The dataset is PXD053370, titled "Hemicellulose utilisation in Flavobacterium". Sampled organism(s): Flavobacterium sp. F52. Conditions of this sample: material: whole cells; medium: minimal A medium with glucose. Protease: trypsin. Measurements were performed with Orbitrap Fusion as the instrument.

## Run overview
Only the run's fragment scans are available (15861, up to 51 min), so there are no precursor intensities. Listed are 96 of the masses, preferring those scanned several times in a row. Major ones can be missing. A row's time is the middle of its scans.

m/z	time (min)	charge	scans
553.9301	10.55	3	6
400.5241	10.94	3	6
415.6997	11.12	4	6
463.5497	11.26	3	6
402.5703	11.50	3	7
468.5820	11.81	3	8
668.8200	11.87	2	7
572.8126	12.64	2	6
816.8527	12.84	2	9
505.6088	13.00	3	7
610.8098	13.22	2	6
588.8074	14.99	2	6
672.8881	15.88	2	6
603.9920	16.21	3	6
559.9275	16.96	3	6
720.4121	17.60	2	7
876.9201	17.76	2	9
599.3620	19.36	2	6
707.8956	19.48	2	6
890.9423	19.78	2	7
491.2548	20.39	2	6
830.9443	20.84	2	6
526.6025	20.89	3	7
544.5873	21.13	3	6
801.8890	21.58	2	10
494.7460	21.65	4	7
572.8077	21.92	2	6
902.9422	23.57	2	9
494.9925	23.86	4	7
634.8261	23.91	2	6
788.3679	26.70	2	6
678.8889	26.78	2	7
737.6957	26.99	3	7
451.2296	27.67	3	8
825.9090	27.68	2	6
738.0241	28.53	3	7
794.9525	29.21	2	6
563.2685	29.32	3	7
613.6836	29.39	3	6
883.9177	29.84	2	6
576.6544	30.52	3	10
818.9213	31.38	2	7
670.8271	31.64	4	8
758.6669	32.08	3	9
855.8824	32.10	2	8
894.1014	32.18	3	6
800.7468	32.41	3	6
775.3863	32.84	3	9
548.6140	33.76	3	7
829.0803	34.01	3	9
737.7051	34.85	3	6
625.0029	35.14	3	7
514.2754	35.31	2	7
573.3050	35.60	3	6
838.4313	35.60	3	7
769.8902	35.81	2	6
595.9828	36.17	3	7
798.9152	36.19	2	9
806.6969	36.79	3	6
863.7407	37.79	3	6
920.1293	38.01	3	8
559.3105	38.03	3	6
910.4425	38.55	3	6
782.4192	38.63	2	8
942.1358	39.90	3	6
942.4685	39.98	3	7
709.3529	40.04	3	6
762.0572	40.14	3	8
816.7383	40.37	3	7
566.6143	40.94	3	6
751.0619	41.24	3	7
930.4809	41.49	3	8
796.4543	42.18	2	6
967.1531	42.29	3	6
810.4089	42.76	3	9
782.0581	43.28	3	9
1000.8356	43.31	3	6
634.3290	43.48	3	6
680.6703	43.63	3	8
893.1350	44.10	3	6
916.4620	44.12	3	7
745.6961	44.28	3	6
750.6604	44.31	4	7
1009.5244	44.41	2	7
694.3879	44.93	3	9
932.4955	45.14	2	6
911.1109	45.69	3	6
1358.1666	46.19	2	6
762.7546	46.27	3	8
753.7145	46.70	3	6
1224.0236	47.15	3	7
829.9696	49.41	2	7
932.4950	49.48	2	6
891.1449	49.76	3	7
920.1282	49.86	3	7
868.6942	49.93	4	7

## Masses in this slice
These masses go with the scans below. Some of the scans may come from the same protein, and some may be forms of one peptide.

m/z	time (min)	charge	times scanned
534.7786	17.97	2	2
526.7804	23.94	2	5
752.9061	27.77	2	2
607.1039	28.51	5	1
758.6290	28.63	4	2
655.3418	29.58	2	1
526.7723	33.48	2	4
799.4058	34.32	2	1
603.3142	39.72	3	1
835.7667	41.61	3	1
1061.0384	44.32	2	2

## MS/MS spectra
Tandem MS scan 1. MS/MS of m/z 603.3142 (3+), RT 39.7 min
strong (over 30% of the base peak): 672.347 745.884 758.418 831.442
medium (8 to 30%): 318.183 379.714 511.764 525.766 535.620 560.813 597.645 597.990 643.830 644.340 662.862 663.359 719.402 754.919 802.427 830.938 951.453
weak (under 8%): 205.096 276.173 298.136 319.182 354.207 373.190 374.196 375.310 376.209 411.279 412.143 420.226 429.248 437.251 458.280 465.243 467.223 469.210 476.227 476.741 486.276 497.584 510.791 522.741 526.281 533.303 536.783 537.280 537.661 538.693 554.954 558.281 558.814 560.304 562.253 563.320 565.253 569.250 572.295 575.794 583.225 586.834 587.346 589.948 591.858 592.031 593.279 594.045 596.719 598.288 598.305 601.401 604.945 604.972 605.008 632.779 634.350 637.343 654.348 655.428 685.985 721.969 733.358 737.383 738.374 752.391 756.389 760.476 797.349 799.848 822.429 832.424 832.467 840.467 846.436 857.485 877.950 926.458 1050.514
Peak labels: {"745.884": "y14 2+", "672.347": "y13 2+", "758.418": "y7", "831.442": "y16 2+ 13C", "379.714": "y7 2+", "830.938": "y16 2+", "802.427": "y15 2+", "318.183": "b3", "525.766": "b10 2+", "643.830": "y12 2+", "951.453": "b9", "644.340": "y6-NH3", "597.645": "precursor-NH3 3+", "465.243": "b4", "420.226": "y4", "476.227": "b9 2+", "467.223": "b9-H2O 2+", "429.248": "y8 2+", "840.467": "y8-NH3", "1050.514": "b10", "737.383": "y14-NH3 2+", "437.251": "a4", "857.485": "y8", "205.096": "b2", "533.303": "y5"}
What it could be:
1) FGIFGDGKEVPQLAMAK | 99%
Protein: 3-methyl-2-oxobutanoate dehydrogenase (2-methylpropanoyl-transferring) (SAMN02927916_0123, A0ABY0M5D7, Flavobacterium anhuiense)

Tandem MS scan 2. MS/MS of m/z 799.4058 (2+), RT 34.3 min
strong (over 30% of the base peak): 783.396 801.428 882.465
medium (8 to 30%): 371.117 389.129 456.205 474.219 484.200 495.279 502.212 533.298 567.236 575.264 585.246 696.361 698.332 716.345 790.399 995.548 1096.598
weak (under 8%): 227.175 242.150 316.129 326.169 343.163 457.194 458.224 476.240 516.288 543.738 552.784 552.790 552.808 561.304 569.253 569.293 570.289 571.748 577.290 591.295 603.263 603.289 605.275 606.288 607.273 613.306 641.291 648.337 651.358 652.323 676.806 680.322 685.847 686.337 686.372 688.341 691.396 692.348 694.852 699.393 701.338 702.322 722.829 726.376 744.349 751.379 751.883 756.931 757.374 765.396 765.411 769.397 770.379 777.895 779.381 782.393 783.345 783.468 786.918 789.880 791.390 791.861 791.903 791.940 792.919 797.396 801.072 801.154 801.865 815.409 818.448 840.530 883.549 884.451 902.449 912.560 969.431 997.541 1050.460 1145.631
Peak labels: {"783.396": "y7", "882.465": "y8", "698.332": "b7-H2O", "1096.598": "y10", "696.361": "y6", "502.212": "b5", "371.117": "b4-H2O", "474.219": "a5", "585.246": "b6-H2O", "790.399": "precursor-H2O 2+", "995.548": "y9", "389.129": "b4", "716.345": "b7", "533.298": "y5", "484.200": "b5-H2O", "575.264": "a6", "603.263": "b6", "815.409": "b8", "726.376": "y14-NH3 2+", "765.396": "y7-H2O", "902.449": "b9", "797.396": "b8-H2O"}
What it could be:
1) EGSDITLVSYGSTLR | 99%
Protein: 3-methyl-2-oxobutanoate dehydrogenase (2-methylpropanoyl-transferring) (SAMN02927916_0123, A0ABY0M5D7, Flavobacterium anhuiense)

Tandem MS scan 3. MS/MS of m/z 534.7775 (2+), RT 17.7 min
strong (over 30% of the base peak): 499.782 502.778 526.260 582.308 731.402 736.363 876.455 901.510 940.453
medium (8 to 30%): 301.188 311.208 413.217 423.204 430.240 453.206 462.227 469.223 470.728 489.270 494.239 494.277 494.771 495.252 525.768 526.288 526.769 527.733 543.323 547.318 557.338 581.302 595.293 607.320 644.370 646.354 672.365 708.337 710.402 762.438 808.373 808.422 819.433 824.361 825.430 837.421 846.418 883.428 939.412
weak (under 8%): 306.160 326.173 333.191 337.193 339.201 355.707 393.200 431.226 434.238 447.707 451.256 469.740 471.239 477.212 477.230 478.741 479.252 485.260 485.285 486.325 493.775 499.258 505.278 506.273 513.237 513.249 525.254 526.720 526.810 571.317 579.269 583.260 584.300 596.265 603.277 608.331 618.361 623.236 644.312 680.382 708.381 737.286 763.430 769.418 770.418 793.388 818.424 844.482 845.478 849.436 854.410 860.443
Peak labels: {"502.778": "precursor-CH4SO 2+", "940.453": "y8", "876.455": "y8-CH4SO", "526.260": "precursor-NH3 2+", "736.363": "y6", "543.323": "y5-CH4SO", "607.320": "y5", "672.365": "y6-CH4SO", "819.433": "y7-CH4SO", "494.239": "y4", "883.428": "y7", "470.728": "y8 2+", "525.768": "precursor-H2O 2+", "462.227": "b4", "430.240": "y4-CH4SO", "423.204": "y3", "646.354": "b6", "333.191": "b3", "434.238": "a4", "618.361": "a6", "477.212": "y4-NH3", "793.388": "b7"}
What it could be:
1) KGFELAM(ox)TR | 99%
Protein: 3-isopropylmalate dehydrogenase (leuB, A0ABY0L8E1, Flavobacterium anhuiense)

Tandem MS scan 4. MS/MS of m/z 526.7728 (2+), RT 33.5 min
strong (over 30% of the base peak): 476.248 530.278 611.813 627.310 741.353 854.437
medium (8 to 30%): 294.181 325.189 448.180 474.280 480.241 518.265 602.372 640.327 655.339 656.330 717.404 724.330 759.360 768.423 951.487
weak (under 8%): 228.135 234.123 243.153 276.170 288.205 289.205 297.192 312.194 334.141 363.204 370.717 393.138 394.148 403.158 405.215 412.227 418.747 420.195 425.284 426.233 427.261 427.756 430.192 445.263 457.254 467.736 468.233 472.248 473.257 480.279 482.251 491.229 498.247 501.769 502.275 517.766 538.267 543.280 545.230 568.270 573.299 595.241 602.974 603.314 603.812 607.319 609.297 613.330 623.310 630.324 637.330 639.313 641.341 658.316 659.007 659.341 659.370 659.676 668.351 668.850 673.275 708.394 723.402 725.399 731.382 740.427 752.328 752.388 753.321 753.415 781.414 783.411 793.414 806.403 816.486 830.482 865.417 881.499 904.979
Peak labels: {"476.248": "y8 2+", "741.353": "y6", "854.437": "y7", "627.310": "y5", "294.181": "y2", "480.241": "y4", "724.330": "y6-NH3", "951.487": "y8", "518.265": "precursor-NH3 2+", "448.180": "int(NFGE)", "759.360": "b7", "312.194": "b3", "517.766": "precursor-H2O 2+", "658.316": "int(PLNFGE)", "405.215": "y3-H2O", "630.324": "b6", "468.233": "y8-NH3 2+ 13C", "573.299": "b5", "426.233": "b4", "334.141": "int(FGE)", "467.736": "y8-NH3 2+", "276.170": "y2-H2O", "609.297": "y5-H2O", "228.135": "int(LN)"}
What it could be:
1) TPLNFGEFK | 99%
Protein: 3-methyl-2-oxobutanoate dehydrogenase (2-methylpropanoyl-transferring) (SAMN02927916_0123, A0ABY0M5D7, Flavobacterium anhuiense)

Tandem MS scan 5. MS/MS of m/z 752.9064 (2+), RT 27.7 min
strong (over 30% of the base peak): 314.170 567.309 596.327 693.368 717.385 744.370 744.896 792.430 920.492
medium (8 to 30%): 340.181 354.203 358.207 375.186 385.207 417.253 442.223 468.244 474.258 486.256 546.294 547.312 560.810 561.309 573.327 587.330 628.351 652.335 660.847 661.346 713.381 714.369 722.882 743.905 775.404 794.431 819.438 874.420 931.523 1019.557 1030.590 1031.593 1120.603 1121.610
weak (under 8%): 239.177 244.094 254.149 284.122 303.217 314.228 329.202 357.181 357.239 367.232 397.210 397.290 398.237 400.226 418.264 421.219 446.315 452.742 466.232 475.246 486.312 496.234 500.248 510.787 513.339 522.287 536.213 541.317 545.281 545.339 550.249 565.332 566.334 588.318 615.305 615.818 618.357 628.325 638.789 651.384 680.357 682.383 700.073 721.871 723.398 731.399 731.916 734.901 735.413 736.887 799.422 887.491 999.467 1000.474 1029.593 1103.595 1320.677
Peak labels: {"693.368": "y5", "920.492": "y7", "792.430": "y6", "567.309": "b6-H2O", "596.327": "y10 2+", "314.170": "b3", "717.385": "y12 2+", "385.207": "b4", "713.381": "b7", "546.294": "y4", "661.346": "y11 2+ 13C", "660.847": "y11 2+", "1019.557": "y8", "794.431": "b8-H2O", "417.253": "y3", "468.244": "b5-H2O", "652.335": "y11-NH3 2+", "486.256": "b5", "743.905": "precursor-H2O 2+", "561.309": "y9 2+ 13C", "775.404": "y6-NH3", "560.810": "y9 2+", "1120.603": "y9", "587.330": "y10-H2O 2+", "303.217": "y2", "400.226": "y3-NH3", "1320.677": "y11", "244.094": "int(EN)", "1103.595": "y9-NH3"}
What it could be:
1) ALEATVQVFENRK | 99%
Probable second peptide in the scan: SSSIVVIAEGDKIGK (2+), giving b4 375.186, b5 474.258, b6 573.327, y10 1029.593

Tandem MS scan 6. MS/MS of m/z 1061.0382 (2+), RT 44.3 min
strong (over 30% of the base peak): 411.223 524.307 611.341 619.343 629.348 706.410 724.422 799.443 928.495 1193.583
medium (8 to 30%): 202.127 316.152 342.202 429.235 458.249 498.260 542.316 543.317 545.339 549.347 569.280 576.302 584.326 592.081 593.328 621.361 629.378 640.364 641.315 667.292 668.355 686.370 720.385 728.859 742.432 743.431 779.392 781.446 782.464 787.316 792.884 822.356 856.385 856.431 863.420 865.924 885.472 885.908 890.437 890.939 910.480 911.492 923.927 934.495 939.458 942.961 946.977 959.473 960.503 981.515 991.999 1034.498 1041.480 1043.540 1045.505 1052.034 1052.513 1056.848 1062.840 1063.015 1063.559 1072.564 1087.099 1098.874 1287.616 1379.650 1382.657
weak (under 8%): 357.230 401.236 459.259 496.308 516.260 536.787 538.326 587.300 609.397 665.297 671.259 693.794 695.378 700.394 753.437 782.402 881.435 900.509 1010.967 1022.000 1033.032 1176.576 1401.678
Peak labels: {"524.307": "b5-H2O", "724.422": "b7-H2O", "1193.583": "y10", "928.495": "b9", "629.348": "b6", "411.223": "b4-H2O", "619.343": "y5", "611.341": "b6-H2O", "799.443": "b8", "890.939": "y16 2+ 13C", "720.385": "y6", "1052.034": "precursor-H2O 2+", "781.446": "b8-H2O", "946.977": "y17 2+", "429.235": "b4", "890.437": "y16 2+", "1052.513": "precursor-NH3 2+", "542.316": "b5", "742.432": "b7", "1379.650": "y12", "910.480": "b9-H2O", "342.202": "b3", "981.515": "y8", "1176.576": "y10-NH3", "1401.678": "b13", "881.435": "y16-H2O 2+", "401.236": "a4"}
What it could be:
1) DIISLSLGEPDFNTPDFIK | 99%
Protein: Aminotransferase (SAMN02927916_4444, A0ABY0M3W9, Flavobacterium anhuiense)

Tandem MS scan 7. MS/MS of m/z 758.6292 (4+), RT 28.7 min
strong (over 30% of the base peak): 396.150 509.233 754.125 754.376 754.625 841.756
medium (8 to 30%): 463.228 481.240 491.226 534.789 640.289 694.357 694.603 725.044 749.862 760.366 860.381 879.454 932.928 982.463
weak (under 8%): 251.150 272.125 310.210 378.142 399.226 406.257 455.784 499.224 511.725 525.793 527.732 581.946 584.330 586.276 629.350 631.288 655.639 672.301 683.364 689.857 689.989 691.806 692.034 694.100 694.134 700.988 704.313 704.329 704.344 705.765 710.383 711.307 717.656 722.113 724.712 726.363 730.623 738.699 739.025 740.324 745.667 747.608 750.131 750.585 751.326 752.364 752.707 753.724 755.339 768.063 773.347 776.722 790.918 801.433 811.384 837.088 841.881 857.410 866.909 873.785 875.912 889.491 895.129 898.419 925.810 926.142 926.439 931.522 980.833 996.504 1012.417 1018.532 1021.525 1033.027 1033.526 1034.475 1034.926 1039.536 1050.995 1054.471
Peak labels: {"754.625": "precursor-NH3 4+ 13C", "754.376": "precursor-NH3 4+", "841.756": "y23 3+", "754.125": "precursor-H2O 4+", "509.233": "b4", "396.150": "b3", "982.463": "y18 2+", "879.454": "y24 3+", "932.928": "y17 2+", "640.289": "y12 2+", "481.240": "a4", "860.381": "y8", "534.789": "b9 2+", "491.226": "b4-H2O", "584.330": "b10 2+", "1050.995": "y19 2+", "672.301": "y6", "499.224": "y9 2+", "704.329": "y13 2+", "310.210": "int(IPV)", "700.988": "y19 3+", "811.384": "y15 2+", "755.339": "y7-H2O", "378.142": "b3-H2O", "738.699": "y20 3+", "527.732": "y10 2+", "726.363": "y26 4+", "753.724": "b20 3+", "931.522": "b8", "525.793": "b9-H2O 2+", "631.288": "y12-H2O 2+", "866.909": "y16-H2O 2+", "875.912": "y16 2+", "1054.471": "y10", "773.347": "y7", "724.712": "b19 3+", "251.150": "int(HI)"}
What it could be:
1) EEHIPVLIHVNELTQPQGHSTSGSHER | 99%
Protein: 3-methyl-2-oxobutanoate dehydrogenase (2-methylpropanoyl-transferring) (SAMN02927916_0123, A0ABY0M5D7, Flavobacterium anhuiense)

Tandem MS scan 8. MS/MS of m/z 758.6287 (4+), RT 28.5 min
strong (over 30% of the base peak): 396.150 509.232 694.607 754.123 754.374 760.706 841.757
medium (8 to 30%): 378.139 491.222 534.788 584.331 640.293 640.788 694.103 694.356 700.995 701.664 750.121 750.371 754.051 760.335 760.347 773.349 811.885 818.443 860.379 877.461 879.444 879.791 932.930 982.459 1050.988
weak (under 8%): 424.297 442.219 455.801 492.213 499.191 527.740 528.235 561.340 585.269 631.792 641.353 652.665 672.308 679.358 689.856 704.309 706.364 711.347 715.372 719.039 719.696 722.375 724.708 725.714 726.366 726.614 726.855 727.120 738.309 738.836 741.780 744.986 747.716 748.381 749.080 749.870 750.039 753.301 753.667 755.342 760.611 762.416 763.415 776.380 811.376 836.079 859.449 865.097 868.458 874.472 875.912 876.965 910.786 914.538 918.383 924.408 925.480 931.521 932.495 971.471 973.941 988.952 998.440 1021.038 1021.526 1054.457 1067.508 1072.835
The same precursor as scan 7 and at about the same time. Recurring here: that scan's y16 2+, y17 2+, y18 2+, y19 2+, y19 3+, y23 3+, y24 3+ and y26 4+.
Peak labels: {"841.757": "y23 3+", "754.123": "precursor-H2O 4+", "754.374": "precursor-NH3 4+", "396.150": "b3", "509.232": "b4", "694.607": "y25 4+ 13C2", "694.356": "y25 4+ 13C", "982.459": "y18 2+", "932.930": "y17 2+", "640.788": "y12 2+ 13C", "694.103": "y25 4+", "534.788": "b9 2+", "584.331": "b10 2+", "491.222": "b4-H2O", "640.293": "y12 2+", "700.995": "y19 3+", "860.379": "y8", "879.444": "y24 3+", "818.443": "b7", "1050.988": "y19 2+", "773.349": "y7", "378.139": "b3-H2O", "811.885": "y15 2+ 13C", "877.461": "b15 2+ 13C", "875.912": "y16 2+", "925.480": "b16 2+", "755.342": "y7-H2O", "527.740": "y10 2+", "672.308": "y6", "811.376": "y15 2+", "973.941": "y18-NH3 2+", "726.366": "y26 4+", "726.614": "y26 4+ 13C", "724.708": "b19 3+", "1054.457": "y10", "631.792": "y12-NH3 2+", "776.380": "y21 3+", "704.309": "y13 2+", "868.458": "b15-NH3 2+", "585.269": "y5", "924.408": "y17-NH3 2+", "931.521": "b8", "641.353": "b11 2+", "762.416": "b13 2+", "876.965": "b15 2+"}
What it could be:
1) EEHIPVLIHVNELTQPQGHSTSGSHER | 99%
Protein: 3-methyl-2-oxobutanoate dehydrogenase (2-methylpropanoyl-transferring) (SAMN02927916_0123, A0ABY0M5D7, Flavobacterium anhuiense)

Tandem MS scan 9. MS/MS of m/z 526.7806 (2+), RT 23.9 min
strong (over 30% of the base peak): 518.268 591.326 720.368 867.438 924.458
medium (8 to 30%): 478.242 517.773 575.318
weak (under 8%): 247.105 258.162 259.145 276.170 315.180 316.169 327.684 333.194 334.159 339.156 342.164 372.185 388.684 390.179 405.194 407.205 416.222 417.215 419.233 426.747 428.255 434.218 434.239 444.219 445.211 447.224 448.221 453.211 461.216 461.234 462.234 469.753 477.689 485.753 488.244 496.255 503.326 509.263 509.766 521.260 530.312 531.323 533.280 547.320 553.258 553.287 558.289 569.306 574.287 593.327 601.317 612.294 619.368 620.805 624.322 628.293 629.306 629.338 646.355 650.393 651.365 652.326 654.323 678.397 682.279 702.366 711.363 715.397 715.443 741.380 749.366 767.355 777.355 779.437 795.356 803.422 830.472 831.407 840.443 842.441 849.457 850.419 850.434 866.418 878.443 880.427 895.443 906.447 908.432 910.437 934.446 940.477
Against scan 3, the neutral mass is about 15.99 Da lighter. Shared peaks include scan 3's b3, b4 and b6. Shifted by that mass: scan 3's y3 to 407.205, y4 to 478.242, y5 to 591.326, y6 to 720.368, y7 to 867.438.
Peak labels: {"924.458": "y8", "720.368": "y6", "591.326": "y5", "518.268": "precursor-NH3 2+", "867.438": "y7", "478.242": "y4", "517.773": "precursor-H2O 2+", "575.318": "b5", "407.205": "y3", "646.355": "b6", "462.234": "b4", "445.211": "b4-NH3", "547.320": "a5", "333.194": "b3", "390.179": "y3-NH3", "444.219": "b4-H2O", "434.239": "a4", "702.366": "y6-H2O", "906.447": "y8-H2O", "316.169": "b3-NH3", "417.215": "int(LAMT)", "878.443": "b8", "850.419": "y7-NH3", "447.224": "int(GFEL)", "315.180": "b3-H2O", "276.170": "y2", "461.216": "y4-NH3", "434.218": "y7 2+", "558.289": "b5-NH3"}
What it could be:
1) KGFELAMTR | 99%
Protein: 3-isopropylmalate dehydrogenase (leuB, A0ABY0L8E1, Flavobacterium anhuiense)

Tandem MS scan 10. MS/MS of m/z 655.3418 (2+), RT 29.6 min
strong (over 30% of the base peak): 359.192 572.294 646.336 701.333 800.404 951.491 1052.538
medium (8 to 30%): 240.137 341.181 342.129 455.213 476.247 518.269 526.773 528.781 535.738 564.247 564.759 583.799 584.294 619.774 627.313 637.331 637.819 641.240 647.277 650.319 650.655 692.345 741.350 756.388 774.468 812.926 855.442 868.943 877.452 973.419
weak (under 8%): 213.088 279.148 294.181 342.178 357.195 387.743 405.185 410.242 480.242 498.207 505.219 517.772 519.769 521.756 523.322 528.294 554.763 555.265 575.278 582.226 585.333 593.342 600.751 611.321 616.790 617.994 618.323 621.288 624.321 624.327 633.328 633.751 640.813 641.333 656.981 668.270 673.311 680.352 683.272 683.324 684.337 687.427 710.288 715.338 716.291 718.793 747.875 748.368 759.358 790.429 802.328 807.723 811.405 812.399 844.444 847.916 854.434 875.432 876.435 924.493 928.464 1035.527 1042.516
Relative to scan 4, this peptide measures about 257.14 Da heavier. Shared peaks include that scan's y2, y4, y5, y6, y7, y8 and y8 2+.
Peak labels: {"951.491": "y8", "646.336": "precursor-H2O 2+", "1052.538": "y9", "359.192": "b3", "741.350": "y6", "476.247": "y8 2+", "526.773": "y9 2+", "240.137": "b2-H2O", "341.181": "b3-H2O", "627.313": "y5", "518.269": "y9-H2O 2+ 13C", "294.181": "y2", "854.434": "y7", "517.772": "y9-H2O 2+", "480.242": "y4"}
What it could be:
1) EKTPLNFGEFK | 99%
Protein: 3-methyl-2-oxobutanoate dehydrogenase (2-methylpropanoyl-transferring) (SAMN02927916_0123, A0ABY0M5D7, Flavobacterium anhuiense)

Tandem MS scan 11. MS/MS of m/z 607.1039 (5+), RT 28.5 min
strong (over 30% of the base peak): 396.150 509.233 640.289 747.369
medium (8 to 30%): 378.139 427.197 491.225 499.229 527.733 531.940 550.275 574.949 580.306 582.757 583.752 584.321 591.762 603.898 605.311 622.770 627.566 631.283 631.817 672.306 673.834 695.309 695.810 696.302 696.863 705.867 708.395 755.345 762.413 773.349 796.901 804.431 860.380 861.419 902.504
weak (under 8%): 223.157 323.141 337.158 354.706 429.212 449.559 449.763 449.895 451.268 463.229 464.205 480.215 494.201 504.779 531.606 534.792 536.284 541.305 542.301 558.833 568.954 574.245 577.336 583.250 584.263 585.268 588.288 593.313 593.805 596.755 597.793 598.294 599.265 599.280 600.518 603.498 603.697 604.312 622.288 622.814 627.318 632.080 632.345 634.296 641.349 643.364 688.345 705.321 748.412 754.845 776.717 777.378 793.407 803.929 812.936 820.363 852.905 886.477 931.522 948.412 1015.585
Same neutral mass as scan 8, at another charge and at about the same time. Recurring here: scan 8's b11 2+, b13 2+, y5, y6, y7, y8, y10 2+ and y12 2+.
Peak labels: {"640.289": "y12 2+", "396.150": "b3", "509.233": "b4", "705.867": "b12 2+", "860.380": "y8", "695.810": "y13-NH3 2+", "427.197": "y12 3+", "499.229": "y9 2+", "527.733": "y10 2+", "631.283": "y12-H2O 2+", "378.139": "b3-H2O", "672.306": "y6", "591.762": "y11 2+", "491.225": "b4-H2O", "804.431": "b14-NH3 2+", "603.898": "precursor-NH3 5+ 13C", "773.349": "y7", "762.413": "b13 2+", "696.863": "b12-H2O 2+", "582.757": "y11-H2O 2+", "584.321": "b10 2+", "695.309": "y13-H2O 2+", "583.752": "y11-NH3 2+ 13C", "755.345": "y7-H2O", "803.929": "b14-H2O 2+", "542.301": "b14 3+", "754.845": "y14 2+", "583.250": "y11-NH3 2+", "641.349": "b11 2+", "632.345": "b11-H2O 2+", "534.792": "b9 2+", "622.288": "y17 3+", "585.268": "y5", "603.498": "precursor-H2O 5+", "812.936": "b14 2+", "480.215": "int(HVNE)", "603.697": "precursor-NH3 5+", "931.522": "b8"}
What it could be:
1) EEHIPVLIHVNELTQPQGHSTSGSHER | 99%
Protein: 3-methyl-2-oxobutanoate dehydrogenase (2-methylpropanoyl-transferring) (SAMN02927916_0123, A0ABY0M5D7, Flavobacterium anhuiense)

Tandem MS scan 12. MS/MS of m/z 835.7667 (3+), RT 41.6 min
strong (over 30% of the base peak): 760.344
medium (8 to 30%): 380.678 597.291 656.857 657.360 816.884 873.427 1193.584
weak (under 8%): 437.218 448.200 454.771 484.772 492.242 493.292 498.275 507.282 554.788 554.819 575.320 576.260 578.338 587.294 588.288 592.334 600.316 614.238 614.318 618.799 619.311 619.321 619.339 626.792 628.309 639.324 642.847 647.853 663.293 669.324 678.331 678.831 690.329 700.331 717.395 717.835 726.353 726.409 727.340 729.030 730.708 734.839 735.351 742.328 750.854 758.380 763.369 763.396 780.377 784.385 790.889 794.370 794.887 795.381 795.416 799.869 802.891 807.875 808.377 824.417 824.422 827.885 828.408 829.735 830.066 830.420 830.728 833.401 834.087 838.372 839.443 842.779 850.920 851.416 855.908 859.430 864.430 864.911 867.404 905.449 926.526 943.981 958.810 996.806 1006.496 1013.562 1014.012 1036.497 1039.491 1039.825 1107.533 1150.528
Compared with scan 6, the neutral mass is about 384.22 Da heavier. Shared peaks include scan 6's y5 and y10. Moved by the same mass: that scan's b3 to 726.409 (b7 here), b5 to 926.526 (b9 here), b6 to 1013.562 (b10 here).
Peak labels: {"597.291": "y10 2+", "1193.584": "y10", "657.360": "b13 2+ 13C", "656.857": "b13 2+", "592.334": "b12 2+", "507.282": "b10 2+", "554.819": "b11-H2O 2+", "498.275": "b10-H2O 2+", "647.853": "b13-H2O 2+", "726.409": "b7", "943.981": "b18 2+", "619.339": "y5", "588.288": "y10-H2O 2+", "1013.562": "b10", "690.329": "y12 2+", "926.526": "b9", "454.771": "b9-H2O 2+"}
What it could be:
1) AQGKDIISLSLGEPDFNTPDFIK | 90%
Protein: Aminotransferase (SAMN02927916_4444, A0ABY0M3W9, Flavobacterium anhuiense)

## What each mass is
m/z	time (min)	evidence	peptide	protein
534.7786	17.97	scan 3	KGFELAM(ox)TR	leuB
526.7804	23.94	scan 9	KGFELAMTR	leuB
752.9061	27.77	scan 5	ALEATVQVFENRK	-
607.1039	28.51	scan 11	EEHIPVLIHVNELTQPQGHSTSGSHER	3-methyl-2-oxobutanoate dehydrogenase (2-methylpropanoyl-transferring) (A0ABY0M5D7)
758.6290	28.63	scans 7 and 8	EEHIPVLIHVNELTQPQGHSTSGSHER	3-methyl-2-oxobutanoate dehydrogenase (2-methylpropanoyl-transferring) (A0ABY0M5D7)
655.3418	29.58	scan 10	EKTPLNFGEFK	3-methyl-2-oxobutanoate dehydrogenase (2-methylpropanoyl-transferring) (A0ABY0M5D7)
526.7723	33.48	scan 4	TPLNFGEFK	3-methyl-2-oxobutanoate dehydrogenase (2-methylpropanoyl-transferring) (A0ABY0M5D7)
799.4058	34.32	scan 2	EGSDITLVSYGSTLR	3-methyl-2-oxobutanoate dehydrogenase (2-methylpropanoyl-transferring) (A0ABY0M5D7)
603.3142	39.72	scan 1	FGIFGDGKEVPQLAMAK	3-methyl-2-oxobutanoate dehydrogenase (2-methylpropanoyl-transferring) (A0ABY0M5D7)
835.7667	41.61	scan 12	AQGKDIISLSLGEPDFNTPDFIK	Aminotransferase (A0ABY0M3W9)
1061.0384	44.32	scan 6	DIISLSLGEPDFNTPDFIK	Aminotransferase (A0ABY0M3W9)

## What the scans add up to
- Scans 1, 2, 4, 7, 8, 10 and 11: 5 peptides of 3-methyl-2-oxobutanoate dehydrogenase (2-methylpropanoyl-transferring) (SAMN02927916_0123, A0ABY0M5D7, Flavobacterium anhuiense). These scans cover residues 47-63, 275-301, 645-655 and 666-680 of its 804 residues.
- Scans 6 and 12: 2 peptides of Aminotransferase (SAMN02927916_4444, A0ABY0M3W9, Flavobacterium anhuiense). These scans cover residues 29-51 of its 396 residues.